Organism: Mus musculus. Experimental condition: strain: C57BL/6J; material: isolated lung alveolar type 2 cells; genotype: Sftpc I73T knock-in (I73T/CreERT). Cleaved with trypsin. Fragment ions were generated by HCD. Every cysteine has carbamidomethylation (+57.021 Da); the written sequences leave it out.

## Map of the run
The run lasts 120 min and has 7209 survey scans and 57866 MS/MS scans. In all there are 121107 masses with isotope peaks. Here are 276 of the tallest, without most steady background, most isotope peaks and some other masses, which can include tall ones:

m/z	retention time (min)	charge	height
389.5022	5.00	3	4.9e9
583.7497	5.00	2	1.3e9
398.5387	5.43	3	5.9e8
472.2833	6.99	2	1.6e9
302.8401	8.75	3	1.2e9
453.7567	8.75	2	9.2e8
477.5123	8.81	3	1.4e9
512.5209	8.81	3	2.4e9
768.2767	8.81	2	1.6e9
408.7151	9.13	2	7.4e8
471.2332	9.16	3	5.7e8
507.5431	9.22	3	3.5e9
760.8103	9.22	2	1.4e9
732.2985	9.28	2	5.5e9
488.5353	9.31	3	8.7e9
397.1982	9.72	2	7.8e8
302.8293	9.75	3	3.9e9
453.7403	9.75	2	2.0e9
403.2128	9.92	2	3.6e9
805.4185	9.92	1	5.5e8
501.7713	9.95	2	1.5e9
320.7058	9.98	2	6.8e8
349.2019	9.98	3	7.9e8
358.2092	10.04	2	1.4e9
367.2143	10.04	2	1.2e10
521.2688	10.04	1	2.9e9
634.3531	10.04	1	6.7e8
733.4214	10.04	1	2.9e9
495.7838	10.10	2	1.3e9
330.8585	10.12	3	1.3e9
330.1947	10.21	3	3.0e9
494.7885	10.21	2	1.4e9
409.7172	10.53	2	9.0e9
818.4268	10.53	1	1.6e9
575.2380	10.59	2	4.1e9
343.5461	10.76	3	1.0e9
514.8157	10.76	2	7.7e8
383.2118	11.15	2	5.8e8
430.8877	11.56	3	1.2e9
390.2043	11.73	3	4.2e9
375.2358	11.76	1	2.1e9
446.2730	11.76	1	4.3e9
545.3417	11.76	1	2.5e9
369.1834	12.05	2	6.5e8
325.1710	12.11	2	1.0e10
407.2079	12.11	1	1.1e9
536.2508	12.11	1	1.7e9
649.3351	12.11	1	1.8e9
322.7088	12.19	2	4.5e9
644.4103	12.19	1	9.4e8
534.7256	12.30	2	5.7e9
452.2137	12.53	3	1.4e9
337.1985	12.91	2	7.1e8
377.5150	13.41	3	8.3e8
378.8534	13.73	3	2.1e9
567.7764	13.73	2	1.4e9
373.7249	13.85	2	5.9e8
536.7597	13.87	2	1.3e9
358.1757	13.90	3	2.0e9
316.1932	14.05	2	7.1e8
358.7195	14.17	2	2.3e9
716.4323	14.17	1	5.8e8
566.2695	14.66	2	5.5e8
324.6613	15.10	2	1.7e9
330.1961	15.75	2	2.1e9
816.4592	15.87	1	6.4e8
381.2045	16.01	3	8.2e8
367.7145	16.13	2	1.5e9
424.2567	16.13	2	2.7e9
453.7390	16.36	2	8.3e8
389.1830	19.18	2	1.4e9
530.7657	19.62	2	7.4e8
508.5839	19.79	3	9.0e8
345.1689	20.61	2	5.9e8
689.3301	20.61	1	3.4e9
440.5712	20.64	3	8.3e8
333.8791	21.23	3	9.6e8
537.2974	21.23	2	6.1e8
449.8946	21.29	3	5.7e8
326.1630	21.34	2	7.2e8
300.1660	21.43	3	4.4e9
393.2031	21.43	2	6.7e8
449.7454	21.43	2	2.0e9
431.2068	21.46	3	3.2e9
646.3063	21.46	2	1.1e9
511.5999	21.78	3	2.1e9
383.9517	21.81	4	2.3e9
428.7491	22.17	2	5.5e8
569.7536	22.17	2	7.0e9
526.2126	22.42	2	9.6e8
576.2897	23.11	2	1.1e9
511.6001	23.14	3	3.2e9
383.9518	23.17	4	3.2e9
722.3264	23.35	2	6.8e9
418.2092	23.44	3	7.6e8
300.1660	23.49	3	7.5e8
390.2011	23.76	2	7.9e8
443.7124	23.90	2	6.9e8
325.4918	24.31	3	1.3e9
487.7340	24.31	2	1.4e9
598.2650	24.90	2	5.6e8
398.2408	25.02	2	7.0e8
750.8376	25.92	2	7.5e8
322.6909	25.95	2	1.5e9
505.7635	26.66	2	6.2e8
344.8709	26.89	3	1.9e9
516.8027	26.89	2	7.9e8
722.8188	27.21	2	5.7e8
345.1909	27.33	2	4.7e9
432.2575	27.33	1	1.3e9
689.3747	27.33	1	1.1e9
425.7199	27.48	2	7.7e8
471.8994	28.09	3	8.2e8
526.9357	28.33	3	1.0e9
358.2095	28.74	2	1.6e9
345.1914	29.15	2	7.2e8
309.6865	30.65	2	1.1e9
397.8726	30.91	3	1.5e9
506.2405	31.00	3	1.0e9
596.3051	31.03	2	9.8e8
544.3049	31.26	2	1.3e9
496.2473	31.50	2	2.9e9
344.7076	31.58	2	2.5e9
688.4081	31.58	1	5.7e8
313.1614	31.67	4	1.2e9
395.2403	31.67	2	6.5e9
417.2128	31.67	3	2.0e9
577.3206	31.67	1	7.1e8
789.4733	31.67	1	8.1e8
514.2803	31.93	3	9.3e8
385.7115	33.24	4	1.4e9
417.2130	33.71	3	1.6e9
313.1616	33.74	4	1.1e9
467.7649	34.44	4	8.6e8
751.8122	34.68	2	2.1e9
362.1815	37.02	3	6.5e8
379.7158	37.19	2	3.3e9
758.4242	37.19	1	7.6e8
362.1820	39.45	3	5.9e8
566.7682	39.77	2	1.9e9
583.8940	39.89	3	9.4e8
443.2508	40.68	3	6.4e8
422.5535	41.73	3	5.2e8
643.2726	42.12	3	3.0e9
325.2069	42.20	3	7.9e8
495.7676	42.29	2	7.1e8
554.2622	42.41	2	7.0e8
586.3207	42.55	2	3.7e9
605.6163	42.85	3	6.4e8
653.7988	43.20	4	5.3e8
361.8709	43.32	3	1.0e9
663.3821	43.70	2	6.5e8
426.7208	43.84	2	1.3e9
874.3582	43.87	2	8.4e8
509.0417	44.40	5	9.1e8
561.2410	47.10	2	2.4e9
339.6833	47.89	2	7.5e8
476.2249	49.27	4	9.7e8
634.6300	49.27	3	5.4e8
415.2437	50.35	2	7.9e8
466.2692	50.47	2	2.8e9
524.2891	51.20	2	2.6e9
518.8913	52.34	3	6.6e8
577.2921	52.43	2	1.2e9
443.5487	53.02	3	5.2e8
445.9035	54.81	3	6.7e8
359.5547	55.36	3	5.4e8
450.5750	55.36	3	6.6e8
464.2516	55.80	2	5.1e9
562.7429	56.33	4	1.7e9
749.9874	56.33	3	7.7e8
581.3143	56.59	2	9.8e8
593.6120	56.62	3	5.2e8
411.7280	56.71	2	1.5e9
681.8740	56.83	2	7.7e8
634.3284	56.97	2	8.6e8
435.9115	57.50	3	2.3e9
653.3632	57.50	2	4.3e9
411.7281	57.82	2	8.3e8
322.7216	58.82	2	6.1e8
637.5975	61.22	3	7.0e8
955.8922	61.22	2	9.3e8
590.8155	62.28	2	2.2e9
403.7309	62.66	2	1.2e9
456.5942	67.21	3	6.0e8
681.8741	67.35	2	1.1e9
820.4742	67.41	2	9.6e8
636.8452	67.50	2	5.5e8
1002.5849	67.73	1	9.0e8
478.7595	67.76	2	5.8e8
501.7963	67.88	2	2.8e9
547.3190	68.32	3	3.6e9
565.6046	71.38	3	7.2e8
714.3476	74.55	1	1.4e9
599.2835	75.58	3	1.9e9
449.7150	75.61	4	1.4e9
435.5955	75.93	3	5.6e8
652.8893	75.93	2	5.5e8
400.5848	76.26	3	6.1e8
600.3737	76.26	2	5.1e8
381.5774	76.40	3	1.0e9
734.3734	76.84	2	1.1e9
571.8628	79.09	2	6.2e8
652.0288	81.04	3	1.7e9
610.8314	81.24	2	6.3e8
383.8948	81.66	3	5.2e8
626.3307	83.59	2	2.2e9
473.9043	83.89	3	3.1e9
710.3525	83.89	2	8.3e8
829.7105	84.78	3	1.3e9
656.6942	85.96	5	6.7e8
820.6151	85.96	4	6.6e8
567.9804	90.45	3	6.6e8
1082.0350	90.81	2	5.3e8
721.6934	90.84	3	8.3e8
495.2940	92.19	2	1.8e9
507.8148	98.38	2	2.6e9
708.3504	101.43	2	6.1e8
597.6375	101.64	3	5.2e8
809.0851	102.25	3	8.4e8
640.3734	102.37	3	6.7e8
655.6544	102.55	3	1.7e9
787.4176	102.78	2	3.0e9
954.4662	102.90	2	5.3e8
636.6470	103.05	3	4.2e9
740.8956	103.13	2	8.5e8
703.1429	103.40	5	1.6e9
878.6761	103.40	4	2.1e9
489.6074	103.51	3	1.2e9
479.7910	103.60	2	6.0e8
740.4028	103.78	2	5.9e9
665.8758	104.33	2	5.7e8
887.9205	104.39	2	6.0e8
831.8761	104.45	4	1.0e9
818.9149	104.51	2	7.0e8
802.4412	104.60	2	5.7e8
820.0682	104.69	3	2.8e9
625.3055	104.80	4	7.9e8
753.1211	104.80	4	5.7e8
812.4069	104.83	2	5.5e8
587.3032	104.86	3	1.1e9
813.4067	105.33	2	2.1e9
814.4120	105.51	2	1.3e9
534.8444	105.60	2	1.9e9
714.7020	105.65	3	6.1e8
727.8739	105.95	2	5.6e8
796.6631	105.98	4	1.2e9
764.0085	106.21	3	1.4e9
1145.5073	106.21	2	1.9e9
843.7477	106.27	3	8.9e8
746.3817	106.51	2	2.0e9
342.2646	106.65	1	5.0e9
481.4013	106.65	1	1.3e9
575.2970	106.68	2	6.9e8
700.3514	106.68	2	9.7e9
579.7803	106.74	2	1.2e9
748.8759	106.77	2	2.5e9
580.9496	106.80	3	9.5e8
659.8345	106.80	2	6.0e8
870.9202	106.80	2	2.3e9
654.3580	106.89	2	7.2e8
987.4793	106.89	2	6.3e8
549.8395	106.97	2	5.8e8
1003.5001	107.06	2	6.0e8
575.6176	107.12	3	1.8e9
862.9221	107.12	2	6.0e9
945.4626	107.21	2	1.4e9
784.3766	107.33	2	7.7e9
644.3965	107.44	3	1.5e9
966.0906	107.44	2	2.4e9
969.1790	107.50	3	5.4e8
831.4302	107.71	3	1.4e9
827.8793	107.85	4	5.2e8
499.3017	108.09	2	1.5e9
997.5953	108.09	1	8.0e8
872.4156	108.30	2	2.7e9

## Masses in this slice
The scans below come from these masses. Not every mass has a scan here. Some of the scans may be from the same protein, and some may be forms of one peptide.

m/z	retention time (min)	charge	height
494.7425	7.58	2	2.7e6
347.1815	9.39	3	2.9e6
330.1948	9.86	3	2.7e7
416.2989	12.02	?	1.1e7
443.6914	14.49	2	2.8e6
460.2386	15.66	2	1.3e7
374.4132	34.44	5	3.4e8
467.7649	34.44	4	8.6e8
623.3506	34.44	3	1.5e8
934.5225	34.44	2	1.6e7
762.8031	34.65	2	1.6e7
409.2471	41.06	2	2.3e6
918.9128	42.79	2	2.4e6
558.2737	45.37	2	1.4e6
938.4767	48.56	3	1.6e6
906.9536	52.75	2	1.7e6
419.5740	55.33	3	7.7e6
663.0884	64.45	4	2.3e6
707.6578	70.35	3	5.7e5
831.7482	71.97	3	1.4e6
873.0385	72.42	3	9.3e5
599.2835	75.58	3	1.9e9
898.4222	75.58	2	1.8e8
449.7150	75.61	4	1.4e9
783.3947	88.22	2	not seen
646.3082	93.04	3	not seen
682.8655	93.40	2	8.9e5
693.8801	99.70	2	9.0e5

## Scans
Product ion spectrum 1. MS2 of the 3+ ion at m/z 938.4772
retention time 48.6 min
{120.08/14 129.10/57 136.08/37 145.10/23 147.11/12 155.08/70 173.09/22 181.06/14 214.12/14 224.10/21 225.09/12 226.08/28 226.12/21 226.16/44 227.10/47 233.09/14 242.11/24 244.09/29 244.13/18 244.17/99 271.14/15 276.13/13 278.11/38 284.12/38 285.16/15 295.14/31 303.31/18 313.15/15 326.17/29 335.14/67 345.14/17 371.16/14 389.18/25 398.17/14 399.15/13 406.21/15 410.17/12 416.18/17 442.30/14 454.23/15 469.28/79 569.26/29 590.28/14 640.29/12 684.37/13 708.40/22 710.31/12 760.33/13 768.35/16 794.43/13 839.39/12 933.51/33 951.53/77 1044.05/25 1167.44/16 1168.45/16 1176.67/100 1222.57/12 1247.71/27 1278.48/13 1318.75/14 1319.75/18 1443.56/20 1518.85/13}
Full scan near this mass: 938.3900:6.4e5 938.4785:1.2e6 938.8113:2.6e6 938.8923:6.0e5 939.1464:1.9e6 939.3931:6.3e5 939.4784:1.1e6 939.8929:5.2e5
Putative peptide: ATENPGSAPEVQDAQAAPKPGLSQPGAPK
Probability correct: 0.90
Source protein: Ubiquitin carboxyl-terminal hydrolase 30 (Usp30, Q3UN04)
Ion assignments: y1 (147.11), y2 (244.17), y5 (469.28), y7 (684.37), y10 (951.53), y12 (1176.67), y13 (1247.71), y14 (1318.75), b2 (173.09), b4 (416.18), y1-H2O (129.10), y2-H2O (226.16), y10-H2O (933.51), b2-H2O (155.08), b3-H2O (284.12), b4-H2O (398.17), b4-NH3 (399.15), b8-H2O (710.31), a2 (145.10), int PGS-H2O (224.10), int PGA (226.12), int PGS (242.11), int AQA (271.14), int SQP-H2O (295.14), int SQP (313.15), int PEV (326.17), int TEN (345.14), int PEVQ (454.23), int PEVQD (569.26), int PEVQDA (640.29), y14+i (1319.75)

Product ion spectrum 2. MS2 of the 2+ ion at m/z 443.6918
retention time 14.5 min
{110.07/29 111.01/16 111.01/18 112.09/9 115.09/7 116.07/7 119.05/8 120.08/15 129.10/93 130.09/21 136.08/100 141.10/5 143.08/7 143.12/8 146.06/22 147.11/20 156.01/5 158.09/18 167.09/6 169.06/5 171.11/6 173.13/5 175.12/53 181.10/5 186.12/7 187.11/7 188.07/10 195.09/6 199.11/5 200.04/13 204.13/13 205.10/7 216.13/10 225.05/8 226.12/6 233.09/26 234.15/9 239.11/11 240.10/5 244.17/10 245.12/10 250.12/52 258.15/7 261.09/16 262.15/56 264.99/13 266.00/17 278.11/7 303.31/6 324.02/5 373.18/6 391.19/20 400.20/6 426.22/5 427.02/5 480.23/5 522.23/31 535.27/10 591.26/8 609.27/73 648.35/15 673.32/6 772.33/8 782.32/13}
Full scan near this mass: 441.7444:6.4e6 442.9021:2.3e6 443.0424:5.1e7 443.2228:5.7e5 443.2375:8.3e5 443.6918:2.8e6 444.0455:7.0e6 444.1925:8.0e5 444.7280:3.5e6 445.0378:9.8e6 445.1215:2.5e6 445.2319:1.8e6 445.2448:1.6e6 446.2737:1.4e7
Putative peptide: NYSMESR
Probability correct: 0.99
Source protein: Tetratricopeptide repeat protein 39A (Ttc39a, A2ACP1)
Ion assignments: y1 (175.12), y2 (262.15), y3 (391.19), y4 (522.23), y5 (609.27), y6 (772.33), b2 (278.11), y1-NH3 (158.09), y2-NH3 (245.12), y3-H2O (373.18), y5-H2O (591.26), b2-NH3 (261.09), a2 (250.12), imm R-NH3 (112.09), imm Y (136.08)

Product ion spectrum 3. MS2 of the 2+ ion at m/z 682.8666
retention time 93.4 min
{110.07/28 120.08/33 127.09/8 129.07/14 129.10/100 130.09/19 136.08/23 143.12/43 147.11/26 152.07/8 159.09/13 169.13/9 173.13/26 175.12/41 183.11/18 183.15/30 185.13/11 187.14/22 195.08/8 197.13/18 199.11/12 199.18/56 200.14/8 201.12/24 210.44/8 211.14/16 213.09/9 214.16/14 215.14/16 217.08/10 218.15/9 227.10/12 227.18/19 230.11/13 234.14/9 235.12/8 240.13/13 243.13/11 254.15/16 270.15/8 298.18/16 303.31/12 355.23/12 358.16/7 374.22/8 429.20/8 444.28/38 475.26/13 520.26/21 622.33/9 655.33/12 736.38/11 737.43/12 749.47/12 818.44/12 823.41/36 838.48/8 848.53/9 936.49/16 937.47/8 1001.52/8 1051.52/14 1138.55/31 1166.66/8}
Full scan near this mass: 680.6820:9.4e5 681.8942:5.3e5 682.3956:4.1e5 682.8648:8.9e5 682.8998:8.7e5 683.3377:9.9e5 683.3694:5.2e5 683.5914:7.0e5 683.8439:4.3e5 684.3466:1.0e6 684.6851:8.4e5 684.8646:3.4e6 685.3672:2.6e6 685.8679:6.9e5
Putative peptide: LLSDLSNFTGAAR
Probability correct: 0.99
Source protein: BLOC-2 complex member HPS6 (Hps6, Q8BLY7)
Ion assignments: y1 (175.12), y4 (374.22), y5 (475.26), y6 (622.33), y7 (736.38), y8 (823.41), y9 (936.49), y10 (1051.52), y11 (1138.55), b2 (227.18), a2 (199.18), int TGA (230.11), imm F (120.08)

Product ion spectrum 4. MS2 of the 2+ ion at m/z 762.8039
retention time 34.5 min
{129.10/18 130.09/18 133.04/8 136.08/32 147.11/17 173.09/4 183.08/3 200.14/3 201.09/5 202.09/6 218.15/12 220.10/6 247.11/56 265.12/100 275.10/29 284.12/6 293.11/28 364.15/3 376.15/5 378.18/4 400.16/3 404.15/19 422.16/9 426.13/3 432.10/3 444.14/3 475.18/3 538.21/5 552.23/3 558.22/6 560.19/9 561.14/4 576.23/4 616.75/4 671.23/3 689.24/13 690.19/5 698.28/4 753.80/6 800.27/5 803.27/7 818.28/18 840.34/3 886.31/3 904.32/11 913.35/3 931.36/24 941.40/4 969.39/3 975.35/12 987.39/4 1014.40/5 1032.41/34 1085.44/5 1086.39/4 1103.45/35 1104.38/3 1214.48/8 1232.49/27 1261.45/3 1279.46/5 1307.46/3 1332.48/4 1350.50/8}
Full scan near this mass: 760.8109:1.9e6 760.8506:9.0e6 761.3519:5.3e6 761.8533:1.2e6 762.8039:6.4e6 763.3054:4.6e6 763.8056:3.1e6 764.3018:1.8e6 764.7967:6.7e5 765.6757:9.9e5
Putative peptide: unidentified

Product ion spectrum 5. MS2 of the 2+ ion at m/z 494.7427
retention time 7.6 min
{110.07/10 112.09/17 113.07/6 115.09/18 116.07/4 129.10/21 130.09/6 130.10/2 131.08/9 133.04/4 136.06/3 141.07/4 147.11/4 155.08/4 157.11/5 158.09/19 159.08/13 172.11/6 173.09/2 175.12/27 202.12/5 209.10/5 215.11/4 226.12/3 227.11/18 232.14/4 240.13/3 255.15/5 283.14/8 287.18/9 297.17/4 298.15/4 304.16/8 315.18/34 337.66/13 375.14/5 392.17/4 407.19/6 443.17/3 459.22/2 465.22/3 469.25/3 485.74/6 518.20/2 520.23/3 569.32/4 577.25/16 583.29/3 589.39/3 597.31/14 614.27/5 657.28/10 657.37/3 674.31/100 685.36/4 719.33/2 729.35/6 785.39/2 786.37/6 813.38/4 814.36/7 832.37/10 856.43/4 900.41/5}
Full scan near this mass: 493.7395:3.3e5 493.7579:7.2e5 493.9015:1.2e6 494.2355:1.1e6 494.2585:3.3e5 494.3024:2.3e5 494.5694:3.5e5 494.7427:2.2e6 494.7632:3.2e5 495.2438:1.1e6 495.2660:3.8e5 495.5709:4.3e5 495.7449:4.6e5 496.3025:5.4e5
Putative peptide: ASRPGQCGR
Probability correct: 0.99
Source protein: Small ribosomal subunit protein eS8 (Rps8, P62242)
Ion assignments: y1 (175.12), y2 (232.14), y3 (392.17), y4 (520.23), y5 (577.25), y6 (674.31), y6²⁺ (337.66), y8²⁺ (459.22), b2 (159.08), b3 (315.18), b5 (469.25), b6 (597.31), b8 (814.36), y1-H2O (157.11), y1-NH3 (158.09), y2-NH3 (215.11), y3-NH3 (375.14), y6-NH3 (657.28), y7-NH3 (813.38), y7-NH3²⁺ (407.19), y8-NH3 (900.41), b2-H2O (141.07), b3-H2O (297.17), b3-NH3 (298.15), a2 (131.08), a3 (287.18), a6 (569.32), a8 (786.37), precursor-H2O²⁺ (485.74), int PG (155.08), int PGQ (283.14), int PGQC (443.17), imm R-NH3 (112.09), imm C(cam) (133.04)

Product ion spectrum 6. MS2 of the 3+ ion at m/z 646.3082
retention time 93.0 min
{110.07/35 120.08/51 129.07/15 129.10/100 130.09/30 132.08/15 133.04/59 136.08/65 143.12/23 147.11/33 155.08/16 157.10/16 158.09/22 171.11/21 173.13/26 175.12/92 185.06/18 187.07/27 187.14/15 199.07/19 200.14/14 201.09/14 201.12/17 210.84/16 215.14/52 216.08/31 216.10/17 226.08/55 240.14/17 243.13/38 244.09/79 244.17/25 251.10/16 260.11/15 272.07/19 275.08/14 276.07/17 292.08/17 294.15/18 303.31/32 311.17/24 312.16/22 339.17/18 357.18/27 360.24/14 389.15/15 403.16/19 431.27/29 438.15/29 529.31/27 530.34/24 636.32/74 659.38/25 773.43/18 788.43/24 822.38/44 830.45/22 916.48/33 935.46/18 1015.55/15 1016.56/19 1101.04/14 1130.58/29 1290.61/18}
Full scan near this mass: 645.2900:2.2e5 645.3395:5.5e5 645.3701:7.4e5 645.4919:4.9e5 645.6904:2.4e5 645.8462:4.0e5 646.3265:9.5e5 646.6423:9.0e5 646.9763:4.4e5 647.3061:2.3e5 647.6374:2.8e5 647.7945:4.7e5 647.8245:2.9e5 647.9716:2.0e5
Putative peptide: IECMLCDVQEEVAGKR
Probability correct: 0.90
Source protein: Protein mono-ADP-ribosyltransferase PARP9 (Parp9, Q8CAS9)
Ion assignments: y1 (175.12), y3 (360.24), y4 (431.27), y5 (530.34), y6 (659.38), y7 (788.43), y8 (916.48), y9 (1015.55), y10 (1130.58), y11 (1290.61), b2 (243.13), b3 (403.16), y1-NH3 (158.09), a2 (215.14), int VQE-H2O (339.17), int VQE (357.18), int LCD (389.15), imm C(cam) (133.04)

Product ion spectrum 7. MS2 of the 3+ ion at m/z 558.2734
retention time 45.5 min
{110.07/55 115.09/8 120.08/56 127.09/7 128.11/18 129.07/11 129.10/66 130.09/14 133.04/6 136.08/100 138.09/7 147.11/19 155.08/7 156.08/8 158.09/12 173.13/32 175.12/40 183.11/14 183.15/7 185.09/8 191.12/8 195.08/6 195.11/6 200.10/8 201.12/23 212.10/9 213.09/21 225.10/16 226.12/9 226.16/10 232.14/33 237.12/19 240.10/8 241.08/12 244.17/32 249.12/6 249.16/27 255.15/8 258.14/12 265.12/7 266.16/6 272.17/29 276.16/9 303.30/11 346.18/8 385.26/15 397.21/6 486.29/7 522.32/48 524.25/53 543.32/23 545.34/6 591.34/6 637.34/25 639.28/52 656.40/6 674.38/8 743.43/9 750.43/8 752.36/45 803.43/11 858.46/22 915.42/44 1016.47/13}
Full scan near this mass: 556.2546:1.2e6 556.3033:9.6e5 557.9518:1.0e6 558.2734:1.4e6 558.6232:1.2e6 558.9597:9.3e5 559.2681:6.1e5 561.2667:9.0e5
Putative peptide: no confident match

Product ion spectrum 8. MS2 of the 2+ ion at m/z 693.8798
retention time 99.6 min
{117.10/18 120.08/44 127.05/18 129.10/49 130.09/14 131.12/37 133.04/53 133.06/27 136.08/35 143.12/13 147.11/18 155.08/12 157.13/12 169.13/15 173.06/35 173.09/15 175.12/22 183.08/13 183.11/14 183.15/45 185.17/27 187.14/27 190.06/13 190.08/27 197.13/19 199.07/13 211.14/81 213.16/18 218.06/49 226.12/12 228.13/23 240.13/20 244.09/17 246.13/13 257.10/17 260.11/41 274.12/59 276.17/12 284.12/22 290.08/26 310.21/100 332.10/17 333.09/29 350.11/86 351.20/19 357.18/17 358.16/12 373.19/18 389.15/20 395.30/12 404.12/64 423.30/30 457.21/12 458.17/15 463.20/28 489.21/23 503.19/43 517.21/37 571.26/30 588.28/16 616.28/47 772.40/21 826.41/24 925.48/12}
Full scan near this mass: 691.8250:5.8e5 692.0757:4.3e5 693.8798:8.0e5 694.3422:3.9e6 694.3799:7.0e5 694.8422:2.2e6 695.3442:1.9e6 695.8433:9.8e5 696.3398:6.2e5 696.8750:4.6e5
Putative peptide: EATIQLDELNLK
Probability correct: 0.60
Source protein: Dynein, axonemal, heavy chain 10 (Dnah10, D3YYQ8), if the peptide is right
Ion assignments: y1 (147.11), y1-H2O (129.10), y1-NH3 (130.09), b2-H2O (183.08), b3-H2O (284.12), a2 (173.09)

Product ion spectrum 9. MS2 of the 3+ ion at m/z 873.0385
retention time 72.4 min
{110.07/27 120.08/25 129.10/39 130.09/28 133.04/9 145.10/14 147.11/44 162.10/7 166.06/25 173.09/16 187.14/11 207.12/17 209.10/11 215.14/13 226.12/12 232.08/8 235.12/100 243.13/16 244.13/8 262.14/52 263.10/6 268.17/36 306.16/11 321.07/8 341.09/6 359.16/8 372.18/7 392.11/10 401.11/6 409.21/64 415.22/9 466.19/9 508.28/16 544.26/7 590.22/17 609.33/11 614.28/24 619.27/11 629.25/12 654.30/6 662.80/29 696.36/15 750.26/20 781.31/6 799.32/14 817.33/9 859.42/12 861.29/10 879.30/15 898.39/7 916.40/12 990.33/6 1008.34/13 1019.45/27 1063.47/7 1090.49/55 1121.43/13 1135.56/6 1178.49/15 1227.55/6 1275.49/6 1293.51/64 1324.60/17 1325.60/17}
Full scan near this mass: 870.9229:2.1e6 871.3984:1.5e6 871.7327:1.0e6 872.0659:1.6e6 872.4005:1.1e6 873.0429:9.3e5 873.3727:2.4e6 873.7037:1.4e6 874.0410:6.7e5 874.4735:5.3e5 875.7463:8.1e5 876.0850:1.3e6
Putative peptide: ATLEECCAKDDPHACYSTVFDK
Probability correct: 0.99
Source protein: Albumin (ALB, P02769, Bos taurus), a common contaminant
Ion assignments: y1 (147.11), y2 (262.14), y3 (409.21), y4 (508.28), y5 (609.33), y6 (696.36), y7 (859.42), y8 (1019.45), y9 (1090.49), y10 (1227.55), y10²⁺ (614.28), y11 (1324.60), y11²⁺ (662.80), b2 (173.09), b4 (415.22), b5 (544.26), b9 (1063.47), b10 (1178.49), b11 (1293.51), y1-H2O (129.10), y1-NH3 (130.09), y2-H2O (244.13), b3-H2O (268.17), b11-H2O (1275.49), a2 (145.10), int TL-CO (187.14), int PH-CO (207.12), int HA (209.10), int TL (215.14), int CA (232.08), int PH (235.12), int LE (243.13), int FD (263.10), int PHA (306.16), int CC (321.07), int KDD (359.16), int LEE (372.18), int CCA (392.11), int PHAC (466.19), int PHACY (629.25), imm H (110.07), imm F (120.08), imm C(cam) (133.04), y11+i (1325.60)

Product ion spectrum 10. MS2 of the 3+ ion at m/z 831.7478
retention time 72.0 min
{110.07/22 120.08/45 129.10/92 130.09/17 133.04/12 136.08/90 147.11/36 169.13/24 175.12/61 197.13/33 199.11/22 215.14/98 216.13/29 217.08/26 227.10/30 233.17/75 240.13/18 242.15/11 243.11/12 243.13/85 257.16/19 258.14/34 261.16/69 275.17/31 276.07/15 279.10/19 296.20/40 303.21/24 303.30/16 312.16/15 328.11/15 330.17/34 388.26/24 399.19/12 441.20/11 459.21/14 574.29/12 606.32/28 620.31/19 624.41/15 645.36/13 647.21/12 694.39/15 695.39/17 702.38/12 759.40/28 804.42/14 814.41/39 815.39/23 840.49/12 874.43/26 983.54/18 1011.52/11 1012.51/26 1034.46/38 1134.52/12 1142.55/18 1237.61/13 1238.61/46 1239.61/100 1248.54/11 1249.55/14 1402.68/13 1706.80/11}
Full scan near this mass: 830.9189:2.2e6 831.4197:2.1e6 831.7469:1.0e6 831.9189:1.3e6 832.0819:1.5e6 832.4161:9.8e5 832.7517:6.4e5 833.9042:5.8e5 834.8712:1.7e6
Putative peptide: IESELSKPVVYDVCDNQEIQK
Probability correct: 0.99
Source protein: Nesprin-2 (Syne2, Q6ZWQ0)
Ion assignments: y1 (147.11), y2 (275.17), y3 (388.26), y5 (645.36), y6 (759.40), y7 (874.43), y8 (1034.46), y10 (1248.54), y14 (1706.80), b2 (243.13), b3 (330.17), b4 (459.21), b9 (983.54), y1-H2O (129.10), y1-NH3 (130.09), y2-H2O (257.16), y2-NH3 (258.14), b3-H2O (312.16), b4-H2O (441.20), a2 (215.14), int PVV (296.20), int PVVYD (574.29), imm C(cam) (133.04), imm Y (136.08), y10+i (1249.55)

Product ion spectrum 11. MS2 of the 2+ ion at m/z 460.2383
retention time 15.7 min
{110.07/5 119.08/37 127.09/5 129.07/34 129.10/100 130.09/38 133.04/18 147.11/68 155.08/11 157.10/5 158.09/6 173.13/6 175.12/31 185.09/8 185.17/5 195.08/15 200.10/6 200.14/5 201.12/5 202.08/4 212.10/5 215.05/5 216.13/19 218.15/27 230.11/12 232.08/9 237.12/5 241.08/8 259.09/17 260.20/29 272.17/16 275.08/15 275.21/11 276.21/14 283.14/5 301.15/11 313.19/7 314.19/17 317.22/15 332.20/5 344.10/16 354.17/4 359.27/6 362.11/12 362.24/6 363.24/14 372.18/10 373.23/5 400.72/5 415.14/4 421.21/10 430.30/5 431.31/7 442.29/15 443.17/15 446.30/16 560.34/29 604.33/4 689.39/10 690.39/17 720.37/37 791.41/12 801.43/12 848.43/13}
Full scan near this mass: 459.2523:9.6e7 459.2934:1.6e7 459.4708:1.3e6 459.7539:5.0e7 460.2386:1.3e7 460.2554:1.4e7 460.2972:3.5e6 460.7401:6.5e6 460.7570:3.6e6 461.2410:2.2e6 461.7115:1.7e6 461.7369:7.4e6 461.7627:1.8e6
Putative peptide: AGACNSVIK
Probability correct: 0.99
Source protein: Sarcoplasmic/endoplasmic reticulum calcium ATPase 3 (Atp2a3, Q64518)
Ion assignments: y1 (147.11), y2 (260.20), y3 (359.27), y4 (446.30), y5 (560.34), y6 (720.37), y7 (791.41), y8 (848.43), b2 (129.07), b3 (200.10), y1-H2O (129.10), y1-NH3 (130.09), int NSV-H2O (283.14), int NSV (301.15), int CNS-H2O (344.10), int CNS (362.11), imm C(cam) (133.04)

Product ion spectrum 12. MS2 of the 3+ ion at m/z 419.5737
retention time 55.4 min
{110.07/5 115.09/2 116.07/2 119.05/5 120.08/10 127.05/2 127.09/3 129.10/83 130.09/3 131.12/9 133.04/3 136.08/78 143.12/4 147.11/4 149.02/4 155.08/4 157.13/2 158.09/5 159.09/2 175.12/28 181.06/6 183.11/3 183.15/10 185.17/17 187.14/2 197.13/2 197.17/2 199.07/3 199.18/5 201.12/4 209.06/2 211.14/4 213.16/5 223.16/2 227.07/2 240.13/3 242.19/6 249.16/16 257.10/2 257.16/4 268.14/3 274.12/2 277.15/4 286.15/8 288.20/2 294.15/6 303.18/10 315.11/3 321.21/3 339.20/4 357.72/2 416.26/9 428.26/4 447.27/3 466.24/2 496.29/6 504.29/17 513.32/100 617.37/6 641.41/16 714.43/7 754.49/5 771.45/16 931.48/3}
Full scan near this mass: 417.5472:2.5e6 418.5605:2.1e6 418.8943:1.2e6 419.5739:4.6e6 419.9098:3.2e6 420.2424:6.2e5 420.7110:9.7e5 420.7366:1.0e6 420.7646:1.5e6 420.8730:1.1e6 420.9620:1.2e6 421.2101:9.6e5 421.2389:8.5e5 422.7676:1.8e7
Putative peptide: VLLCGPLGSGKR
Probability correct: 0.90
Source protein: Adenylate kinase 8 (Ak8, Q32M07)
Ion assignments: y1 (175.12), y4 (447.27), y5 (504.29), y6 (617.37), y7 (714.43), y7²⁺ (357.72), y8 (771.45), y9 (931.48), y9²⁺ (466.24), b2 (213.16), y1-NH3 (158.09), a2 (185.17), imm C(cam) (133.04)

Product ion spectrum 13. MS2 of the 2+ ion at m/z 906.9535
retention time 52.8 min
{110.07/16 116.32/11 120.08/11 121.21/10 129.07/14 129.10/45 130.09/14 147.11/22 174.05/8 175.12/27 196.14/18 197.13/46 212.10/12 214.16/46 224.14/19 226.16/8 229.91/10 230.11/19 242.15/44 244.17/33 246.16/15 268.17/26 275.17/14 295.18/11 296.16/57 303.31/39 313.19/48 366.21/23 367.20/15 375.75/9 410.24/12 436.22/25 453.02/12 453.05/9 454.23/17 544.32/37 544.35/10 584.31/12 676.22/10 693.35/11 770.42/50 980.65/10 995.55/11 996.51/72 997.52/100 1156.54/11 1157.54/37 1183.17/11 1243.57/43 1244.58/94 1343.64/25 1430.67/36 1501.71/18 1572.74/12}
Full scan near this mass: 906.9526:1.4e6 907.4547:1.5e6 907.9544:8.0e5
Putative peptide: QLAASVSCPEPEGQIAR
Probability correct: 0.99
Source protein: Nesprin-2 (Syne2, Q6ZWQ0)
Ion assignments: y1 (175.12), y2 (246.16), y5 (544.32), y7 (770.42), y9 (996.51), y10 (1156.54), y11 (1243.57), b2 (242.15), b3 (313.19), b2-H2O (224.14), b3-H2O (295.18), b3-NH3 (296.16), b4-H2O (366.21), b4-NH3 (367.20), b5-NH3 (454.23), a2 (214.16), int AAS-H2O (212.10), int AAS (230.11)

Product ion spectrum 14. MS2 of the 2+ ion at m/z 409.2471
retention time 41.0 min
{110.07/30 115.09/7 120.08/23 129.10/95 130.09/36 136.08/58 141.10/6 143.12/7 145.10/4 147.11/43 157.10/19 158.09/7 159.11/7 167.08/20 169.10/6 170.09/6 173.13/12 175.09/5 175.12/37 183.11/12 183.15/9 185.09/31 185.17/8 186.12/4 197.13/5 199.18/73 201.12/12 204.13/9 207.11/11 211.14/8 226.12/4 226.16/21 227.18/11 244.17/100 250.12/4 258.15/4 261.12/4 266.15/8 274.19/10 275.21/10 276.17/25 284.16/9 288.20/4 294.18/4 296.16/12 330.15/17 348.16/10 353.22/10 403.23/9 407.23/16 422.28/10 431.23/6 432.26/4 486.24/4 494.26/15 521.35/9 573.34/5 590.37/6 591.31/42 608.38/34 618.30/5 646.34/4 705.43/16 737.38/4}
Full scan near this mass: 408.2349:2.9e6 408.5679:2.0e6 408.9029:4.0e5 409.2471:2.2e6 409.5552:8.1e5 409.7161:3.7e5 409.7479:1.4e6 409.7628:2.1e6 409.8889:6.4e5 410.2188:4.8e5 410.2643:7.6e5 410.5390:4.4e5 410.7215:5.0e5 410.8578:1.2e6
Putative peptide: ILPSYPK
Probability correct: 0.99
Source protein: Adenylate kinase 8 (Ak8, Q32M07)
Ion assignments: y1 (147.11), y2 (244.17), y3 (407.23), y4 (494.26), y5 (591.31), y5²⁺ (296.16), b2 (227.18), y1-H2O (129.10), y1-NH3 (130.09), y2-H2O (226.16), a2 (199.18), int PSY-H2O (330.15), int PSY (348.16), imm Y (136.08)

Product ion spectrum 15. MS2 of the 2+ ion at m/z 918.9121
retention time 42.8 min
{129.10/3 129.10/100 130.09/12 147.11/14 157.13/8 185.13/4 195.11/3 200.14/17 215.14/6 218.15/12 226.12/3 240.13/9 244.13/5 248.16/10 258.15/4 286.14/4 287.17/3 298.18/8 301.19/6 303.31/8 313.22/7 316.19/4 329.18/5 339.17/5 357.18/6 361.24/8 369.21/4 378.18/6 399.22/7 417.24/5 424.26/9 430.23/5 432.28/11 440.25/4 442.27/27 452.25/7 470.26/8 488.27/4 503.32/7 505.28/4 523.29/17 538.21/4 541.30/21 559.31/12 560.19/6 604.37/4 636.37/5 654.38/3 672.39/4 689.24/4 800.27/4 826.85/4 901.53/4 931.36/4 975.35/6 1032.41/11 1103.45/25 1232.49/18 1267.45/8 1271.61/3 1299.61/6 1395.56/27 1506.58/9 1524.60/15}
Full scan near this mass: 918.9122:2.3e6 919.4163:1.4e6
Putative peptide: LAKEYEATLEECCAK + a sodium ion in place of a proton (+21.982 Da) (site open)
Probability correct: 0.90
Source protein: Albumin (ALB, P02769, Bos taurus), a common contaminant
Ion assignments: y1 (147.11), y2 (218.15), y3 (378.18), y4 (538.21), y5 (689.24), y7 (931.36), y8 (1032.41), y9 (1103.45), y10 (1232.49), y11 (1395.56), y12 (1524.60), y13²⁺ (826.85), b2 (185.13), b3 (313.22), b4 (442.27), b11 (1299.61), y1-H2O (129.10), y1-NH3 (130.09), y2-H2O (200.14), y6-H2O (800.27), y12-H2O (1506.58), b4-H2O (424.26), a2 (157.13), a11 (1271.61), int AKE (329.18)

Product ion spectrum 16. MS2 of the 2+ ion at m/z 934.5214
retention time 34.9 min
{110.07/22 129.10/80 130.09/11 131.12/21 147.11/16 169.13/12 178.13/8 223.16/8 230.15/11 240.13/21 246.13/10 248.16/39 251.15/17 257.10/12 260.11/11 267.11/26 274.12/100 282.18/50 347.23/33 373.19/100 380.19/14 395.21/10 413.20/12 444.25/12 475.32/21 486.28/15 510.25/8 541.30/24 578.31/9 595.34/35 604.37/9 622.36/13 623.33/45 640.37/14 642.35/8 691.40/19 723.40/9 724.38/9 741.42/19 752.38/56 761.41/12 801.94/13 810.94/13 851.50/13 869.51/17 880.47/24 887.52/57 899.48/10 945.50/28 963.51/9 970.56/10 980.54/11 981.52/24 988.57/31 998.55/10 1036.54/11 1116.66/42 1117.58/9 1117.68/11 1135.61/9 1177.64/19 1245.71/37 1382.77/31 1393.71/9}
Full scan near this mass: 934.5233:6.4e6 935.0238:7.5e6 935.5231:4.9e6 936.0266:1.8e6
Putative peptide: LCVLHEKTPVSEKVTK
Probability correct: 0.99
Source protein: Albumin (ALB, P02769, Bos taurus), a common contaminant
Ion assignments: y1 (147.11), y2 (248.16), y3 (347.23), y4 (475.32), y5 (604.37), y6 (691.40), y8 (887.52), y9 (988.57), y10 (1116.66), y11 (1245.71), y12 (1382.77), b2 (274.12), b3 (373.19), b4 (486.28), b5 (623.33), b6 (752.38), b7 (880.47), b8 (981.52), b10 (1177.64), b12 (1393.71), b13²⁺ (761.41), b14²⁺ (810.94), y1-H2O (129.10), y1-NH3 (130.09), y2-H2O (230.15), y8-H2O (869.51), y9-H2O (970.56), b8-H2O (963.51), b14-H2O²⁺ (801.94), a2 (246.13), a5 (595.34), a6 (724.38), int LH-CO (223.16), int LH (251.15), int CV (260.11), int HE (267.11), int LHE (380.19), int HEK (395.21), int PVSE (413.20), int VSEK (444.25), int CVLH (510.25), int PVSEK (541.30), int PVSEKV (640.37), imm H (110.07)

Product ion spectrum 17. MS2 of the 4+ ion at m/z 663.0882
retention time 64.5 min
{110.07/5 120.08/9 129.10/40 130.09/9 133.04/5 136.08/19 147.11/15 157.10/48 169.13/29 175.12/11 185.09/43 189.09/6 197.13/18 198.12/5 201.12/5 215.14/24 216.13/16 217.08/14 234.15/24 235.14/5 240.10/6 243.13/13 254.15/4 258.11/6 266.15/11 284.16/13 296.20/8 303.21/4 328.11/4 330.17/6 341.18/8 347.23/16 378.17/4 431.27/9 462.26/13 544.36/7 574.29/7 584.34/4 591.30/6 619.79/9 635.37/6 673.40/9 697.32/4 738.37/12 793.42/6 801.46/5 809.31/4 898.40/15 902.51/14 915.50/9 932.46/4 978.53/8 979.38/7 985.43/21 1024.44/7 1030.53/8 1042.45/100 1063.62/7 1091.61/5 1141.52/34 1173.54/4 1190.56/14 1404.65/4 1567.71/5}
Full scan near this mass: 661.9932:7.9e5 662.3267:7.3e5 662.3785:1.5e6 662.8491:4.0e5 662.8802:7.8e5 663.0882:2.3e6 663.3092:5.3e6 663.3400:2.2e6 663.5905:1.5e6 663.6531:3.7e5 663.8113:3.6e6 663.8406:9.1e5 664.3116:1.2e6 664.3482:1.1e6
Compared with scan 10, the neutral mass is about 156.10 Da heavier. Shared peaks include scan 10's b2 and b3. Shifted by that mass: scan 10's y1 to 303.21 (y2 here), y2 to 431.27 (y3 here), y3 to 544.36 (y4 here), y5 to 801.46 (y6 here), y6 to 915.50 (y7 here).
Putative peptide: IESELSKPVVYDVCDNQEIQKR
Probability correct: 0.99
Source protein: Nesprin-2 (Syne2, Q6ZWQ0)
Ion assignments: y1 (175.12), y2 (303.21), y3 (431.27), y4 (544.36), y5 (673.40), y6 (801.46), y7 (915.50), y8 (1030.53), y9 (1190.56), y11 (1404.65), y12 (1567.71), b2 (243.13), b3 (330.17), y9-NH3 (1173.54), a2 (215.14), imm C(cam) (133.04), imm Y (136.08)
Looks chimeric with: SPVGSCFEDLSK/2 at m/z 663.31, with y1 (147.11), b2 (185.09), y2 (234.15), b3 (284.16), b4 (341.18), y3 (347.23), y4 (462.26), y5 (591.30), y6 (738.37), y7 (898.40), b9 (979.38), y8 (985.43), y9 (1042.45), y10 (1141.52)

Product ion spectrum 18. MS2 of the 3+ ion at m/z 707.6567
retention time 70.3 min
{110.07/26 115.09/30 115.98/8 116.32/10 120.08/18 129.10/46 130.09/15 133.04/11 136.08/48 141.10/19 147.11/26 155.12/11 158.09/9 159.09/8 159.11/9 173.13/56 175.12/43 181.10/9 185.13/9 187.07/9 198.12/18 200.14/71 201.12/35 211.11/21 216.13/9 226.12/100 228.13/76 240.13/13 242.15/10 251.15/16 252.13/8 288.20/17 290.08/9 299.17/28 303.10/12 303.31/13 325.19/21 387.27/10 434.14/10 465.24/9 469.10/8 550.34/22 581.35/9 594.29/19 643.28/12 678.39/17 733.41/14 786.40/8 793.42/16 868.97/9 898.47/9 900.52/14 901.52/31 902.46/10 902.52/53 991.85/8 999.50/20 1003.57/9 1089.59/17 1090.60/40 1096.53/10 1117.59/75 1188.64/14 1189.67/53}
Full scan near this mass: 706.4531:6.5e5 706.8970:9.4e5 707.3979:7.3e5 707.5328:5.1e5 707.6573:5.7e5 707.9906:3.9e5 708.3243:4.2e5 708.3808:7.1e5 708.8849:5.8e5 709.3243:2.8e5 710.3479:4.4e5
Putative peptide: TVVSCEGYESSEDQYVLR
Probability correct: 0.90
Source protein: Store-operated calcium entry-associated regulatory factor (Saraf, Q8R3Q0)
Ion assignments: y1 (175.12), y2 (288.20), y3 (387.27), y4 (550.34), y5 (678.39), y6 (793.42), y9 (1096.53), b2 (201.12), y1-NH3 (158.09), a2 (173.13), imm C(cam) (133.04), imm Y (136.08)

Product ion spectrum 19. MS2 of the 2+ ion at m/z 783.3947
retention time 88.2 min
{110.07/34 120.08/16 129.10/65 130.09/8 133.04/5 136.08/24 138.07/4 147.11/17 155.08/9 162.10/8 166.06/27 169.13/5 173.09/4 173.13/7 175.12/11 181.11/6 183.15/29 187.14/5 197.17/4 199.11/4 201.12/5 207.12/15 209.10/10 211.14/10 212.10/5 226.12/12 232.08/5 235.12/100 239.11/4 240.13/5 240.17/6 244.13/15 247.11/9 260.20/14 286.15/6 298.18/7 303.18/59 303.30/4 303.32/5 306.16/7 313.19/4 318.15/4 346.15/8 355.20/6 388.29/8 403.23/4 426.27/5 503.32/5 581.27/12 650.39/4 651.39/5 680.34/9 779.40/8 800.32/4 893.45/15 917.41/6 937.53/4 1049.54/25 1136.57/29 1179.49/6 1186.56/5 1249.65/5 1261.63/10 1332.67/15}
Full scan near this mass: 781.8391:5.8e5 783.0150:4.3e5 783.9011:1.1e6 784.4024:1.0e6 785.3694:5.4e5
Putative peptide: PHACYSTVFDKLK
Probability correct: 0.99
Source protein: Albumin (ALB, P02769, Bos taurus), a common contaminant
Ion assignments: y1 (147.11), y2 (260.20), y3 (388.29), y4 (503.32), y5 (650.39), y8 (937.53), b2 (235.12), b3 (306.16), y1-H2O (129.10), y1-NH3 (130.09), a2 (207.12), imm H (110.07), imm F (120.08), imm C(cam) (133.04), imm Y (136.08)

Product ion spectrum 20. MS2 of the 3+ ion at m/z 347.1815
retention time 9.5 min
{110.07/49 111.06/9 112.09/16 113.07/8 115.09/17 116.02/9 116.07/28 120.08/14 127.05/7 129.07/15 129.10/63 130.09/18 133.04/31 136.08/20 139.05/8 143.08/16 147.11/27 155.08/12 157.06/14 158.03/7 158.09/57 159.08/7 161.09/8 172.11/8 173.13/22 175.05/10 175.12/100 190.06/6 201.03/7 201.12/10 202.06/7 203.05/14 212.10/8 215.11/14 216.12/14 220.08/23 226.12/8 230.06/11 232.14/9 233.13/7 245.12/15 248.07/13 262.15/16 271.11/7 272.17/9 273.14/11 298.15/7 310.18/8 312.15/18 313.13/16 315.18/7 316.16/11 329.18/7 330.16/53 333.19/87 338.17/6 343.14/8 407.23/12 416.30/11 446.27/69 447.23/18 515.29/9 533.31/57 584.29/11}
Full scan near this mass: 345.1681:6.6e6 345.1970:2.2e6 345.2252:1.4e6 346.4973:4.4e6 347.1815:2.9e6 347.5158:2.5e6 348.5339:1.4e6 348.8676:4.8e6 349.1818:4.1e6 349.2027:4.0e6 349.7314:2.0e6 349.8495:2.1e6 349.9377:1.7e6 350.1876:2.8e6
Putative peptide: STPGLHSGQR
Probability correct: 0.65
Also possible: GPPGPMGLTGR [0.10]
Another sequence also explains some of the peaks.
Source protein: Nesprin-2 (Syne2, Q6ZWQ0), if the peptide is right
Ion assignments under the best match: y1 (175.12), y4 (447.23), y5 (584.29), y1-NH3 (158.09), y4-H2O²⁺ (215.11), a2 (161.09), imm H (110.07), imm R-NH3 (112.09)

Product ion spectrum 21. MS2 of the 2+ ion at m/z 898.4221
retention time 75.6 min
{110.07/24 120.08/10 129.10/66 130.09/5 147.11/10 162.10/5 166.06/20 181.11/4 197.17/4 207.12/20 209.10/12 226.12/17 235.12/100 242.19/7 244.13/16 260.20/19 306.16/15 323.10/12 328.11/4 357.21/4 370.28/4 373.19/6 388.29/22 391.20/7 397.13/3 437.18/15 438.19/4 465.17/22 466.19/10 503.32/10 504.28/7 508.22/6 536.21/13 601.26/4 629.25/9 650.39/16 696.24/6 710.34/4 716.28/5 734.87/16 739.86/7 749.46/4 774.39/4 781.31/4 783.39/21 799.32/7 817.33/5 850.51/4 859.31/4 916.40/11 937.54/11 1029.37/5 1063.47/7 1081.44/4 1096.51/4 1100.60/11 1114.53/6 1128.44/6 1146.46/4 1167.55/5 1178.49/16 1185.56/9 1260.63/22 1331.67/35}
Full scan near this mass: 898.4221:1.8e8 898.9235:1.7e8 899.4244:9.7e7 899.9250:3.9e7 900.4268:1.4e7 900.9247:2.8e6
Against scan 19, this peptide measures about 230.05 Da heavier. The peaks in common include scan 19's y1, y2, y3, y4, y5 and y8. Moved by the same mass: scan 19's b2 to 465.17 (b4 here), b3 to 536.21 (b5 here).
Putative peptide: DDPHACYSTVFDKLK
Probability correct: 0.99
Source protein: Albumin (ALB, P02769, Bos taurus), a common contaminant
Ion assignments: y1 (147.11), y2 (260.20), y3 (388.29), y4 (503.32), y5 (650.39), y6 (749.46), y7 (850.51), y8 (937.54), y9 (1100.60), y10 (1260.63), y11 (1331.67), y12²⁺ (734.87), y13²⁺ (783.39), b3 (328.11), b4 (465.17), b5 (536.21), b6 (696.24), b7 (859.31), b10 (1146.46), y1-H2O (129.10), y1-NH3 (130.09), y2-H2O (242.19), y3-H2O (370.28), y13-H2O²⁺ (774.39), b9-H2O (1029.37), b10-H2O (1128.44), a4 (437.18), a5 (508.22), int PHA (306.16), int DKL (357.21), int FDK (391.20), int PHAC (466.19), int FDKL (504.28), int PHACY (629.25), int PHACYS (716.28), imm H (110.07), imm F (120.08)

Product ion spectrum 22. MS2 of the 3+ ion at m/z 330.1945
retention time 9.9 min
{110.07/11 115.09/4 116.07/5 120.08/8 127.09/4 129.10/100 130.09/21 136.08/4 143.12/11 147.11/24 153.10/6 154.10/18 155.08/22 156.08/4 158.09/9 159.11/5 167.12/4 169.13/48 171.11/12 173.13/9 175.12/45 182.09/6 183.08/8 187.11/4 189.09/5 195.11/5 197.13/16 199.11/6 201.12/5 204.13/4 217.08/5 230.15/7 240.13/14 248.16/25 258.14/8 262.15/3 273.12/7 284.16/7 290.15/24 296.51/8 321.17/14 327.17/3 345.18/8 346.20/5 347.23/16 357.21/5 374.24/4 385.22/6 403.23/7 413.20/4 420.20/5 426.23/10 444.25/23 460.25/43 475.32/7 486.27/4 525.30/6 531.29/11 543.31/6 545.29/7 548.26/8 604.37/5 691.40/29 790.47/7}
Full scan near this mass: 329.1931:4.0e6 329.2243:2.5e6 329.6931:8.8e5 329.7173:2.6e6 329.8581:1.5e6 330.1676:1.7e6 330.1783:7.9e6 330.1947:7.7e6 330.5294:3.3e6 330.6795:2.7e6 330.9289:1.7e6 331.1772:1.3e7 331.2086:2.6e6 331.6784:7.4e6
Against scan 16, the neutral mass is about 879.47 Da lighter. Recurring here: that scan's y1, y2, y3, y4, y5 and y6.
Putative peptide: TPVSEKVTK
Probability correct: 0.99
Source protein: Albumin (ALB, P02769, Bos taurus), a common contaminant
Ion assignments: y1 (147.11), y2 (248.16), y3 (347.23), y4 (475.32), y5 (604.37), y6 (691.40), y6²⁺ (346.20), y7 (790.47), y8³⁺ (296.51), b2 (199.11), y1-H2O (129.10), y1-NH3 (130.09), y2-H2O (230.15), y2-NH3²⁺ (116.07), a2 (171.11), int PVS (284.16), int SEK-H2O (327.17), int SEK (345.18), int EKV (357.21), int PVSE (413.20), int VSEK (444.25)

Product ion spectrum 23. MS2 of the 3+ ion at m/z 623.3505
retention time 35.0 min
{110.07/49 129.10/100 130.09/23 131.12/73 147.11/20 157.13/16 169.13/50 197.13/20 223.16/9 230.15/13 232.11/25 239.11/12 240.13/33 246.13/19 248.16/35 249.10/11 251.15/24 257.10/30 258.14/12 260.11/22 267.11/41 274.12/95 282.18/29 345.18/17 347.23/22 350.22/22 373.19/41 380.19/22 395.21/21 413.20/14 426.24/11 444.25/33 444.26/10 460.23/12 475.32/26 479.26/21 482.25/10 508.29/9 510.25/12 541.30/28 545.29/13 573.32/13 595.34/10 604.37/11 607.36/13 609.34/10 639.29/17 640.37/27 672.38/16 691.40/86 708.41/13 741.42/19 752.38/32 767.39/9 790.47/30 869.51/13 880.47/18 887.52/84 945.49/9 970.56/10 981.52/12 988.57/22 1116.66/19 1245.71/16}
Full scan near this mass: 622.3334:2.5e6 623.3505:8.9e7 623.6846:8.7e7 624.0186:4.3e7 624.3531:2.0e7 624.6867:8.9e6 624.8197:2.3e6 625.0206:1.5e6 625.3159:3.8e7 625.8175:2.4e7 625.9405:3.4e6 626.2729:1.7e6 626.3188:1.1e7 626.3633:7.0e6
Same neutral mass as scan 16, at another charge and at about the same time. The peaks in common include scan 16's y3, y4, y5, y6, y8, y9, y10 and y11.
Putative peptide: LCVLHEKTPVSEKVTK
Probability correct: 0.99
Source protein: Albumin (ALB, P02769, Bos taurus), a common contaminant
Ion assignments: y1 (147.11), y2 (248.16), y3 (347.23), y4 (475.32), y5 (604.37), y6 (691.40), y7 (790.47), y8 (887.52), y8²⁺ (444.26), y9 (988.57), y10 (1116.66), y11 (1245.71), b2 (274.12), b3 (373.19), b6 (752.38), b7 (880.47), b8 (981.52), y1-H2O (129.10), y1-NH3 (130.09), y2-H2O (230.15), y8-H2O (869.51), y9-H2O (970.56), b8-H2O²⁺ (482.25), a2 (246.13), int PV-CO (169.13), int PV (197.13), int LH-CO (223.16), int CV-CO (232.11), int HE-CO (239.11), int EK-H2O (240.13), int HE-H2O (249.10), int LH (251.15), int EK (258.14), int CV (260.11), int HE (267.11), int SEK (345.18), int VLH (350.22), int LHE (380.19), int HEK (395.21), int PVSE (413.20), int VSEK (444.25), int VLHE (479.26), int LHEK (508.29), int CVLH (510.25), int PVSEK (541.30), int PVSEKV (640.37), imm H (110.07)

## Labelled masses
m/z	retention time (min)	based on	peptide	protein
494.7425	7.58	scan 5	ASRPGQCGR	Rps8
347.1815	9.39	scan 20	STPGLHSGQR (uncertain)	Syne2, if the peptide is right
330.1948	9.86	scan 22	TPVSEKVTK	ALB of Bos taurus, a contaminant
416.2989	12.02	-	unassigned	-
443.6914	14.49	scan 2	NYSMESR	Ttc39a
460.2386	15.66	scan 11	AGACNSVIK	Atp2a3
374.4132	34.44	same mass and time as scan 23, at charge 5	LCVLHEKTPVSEKVTK	ALB of Bos taurus, a contaminant
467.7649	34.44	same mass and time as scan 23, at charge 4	LCVLHEKTPVSEKVTK	ALB of Bos taurus, a contaminant
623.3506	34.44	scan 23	LCVLHEKTPVSEKVTK	ALB of Bos taurus, a contaminant
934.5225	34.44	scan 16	LCVLHEKTPVSEKVTK	ALB of Bos taurus, a contaminant
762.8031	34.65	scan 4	unassigned	-
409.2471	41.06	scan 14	ILPSYPK	Ak8
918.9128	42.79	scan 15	LAKEYEATLEECCAK plus a sodium ion in place of a proton (+21.982 Da), site not determined	ALB of Bos taurus, a contaminant
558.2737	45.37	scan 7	unassigned	-
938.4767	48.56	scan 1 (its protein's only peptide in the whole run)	ATENPGSAPEVQDAQAAPKPGLSQPGAPK	Usp30 (rests on one peptide)
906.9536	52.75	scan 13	QLAASVSCPEPEGQIAR	Syne2
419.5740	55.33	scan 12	VLLCGPLGSGKR	Ak8
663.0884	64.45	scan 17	IESELSKPVVYDVCDNQEIQKR	Syne2
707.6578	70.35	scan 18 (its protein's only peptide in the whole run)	TVVSCEGYESSEDQYVLR	Saraf (rests on one peptide)
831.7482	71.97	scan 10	IESELSKPVVYDVCDNQEIQK	Syne2
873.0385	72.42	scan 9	ATLEECCAKDDPHACYSTVFDK	ALB of Bos taurus, a contaminant
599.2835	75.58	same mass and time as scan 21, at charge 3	DDPHACYSTVFDKLK	ALB of Bos taurus, a contaminant
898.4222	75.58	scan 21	DDPHACYSTVFDKLK	ALB of Bos taurus, a contaminant
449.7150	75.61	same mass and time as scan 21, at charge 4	DDPHACYSTVFDKLK	ALB of Bos taurus, a contaminant
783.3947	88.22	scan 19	PHACYSTVFDKLK	ALB of Bos taurus, a contaminant
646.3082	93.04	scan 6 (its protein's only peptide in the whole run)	IECMLCDVQEEVAGKR	Parp9 (rests on one peptide)
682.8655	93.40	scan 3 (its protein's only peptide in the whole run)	LLSDLSNFTGAAR	Hps6 (rests on one peptide)
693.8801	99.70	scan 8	EATIQLDELNLK (uncertain)	Dnah10, if the peptide is right

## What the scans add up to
- Scans 9, 15, 16, 19, 21, 22 and 23: 6 peptides of Albumin (ALB, P02769, Bos taurus), a common contaminant. These scans cover residues 372-401 and 483-498 of its 607 residues.
- Scans 10, 13 and 17: 3 peptides of Nesprin-2 (Syne2, Q6ZWQ0). These scans cover residues 4890-4906 and 6028-6049 of its 6874 residues. Scan 20 may belong here too.
- Scans 12 and 14: 2 peptides of Adenylate kinase 8 (Ak8, Q32M07). These scans cover residues 229-235 and 271-282 of its 479 residues.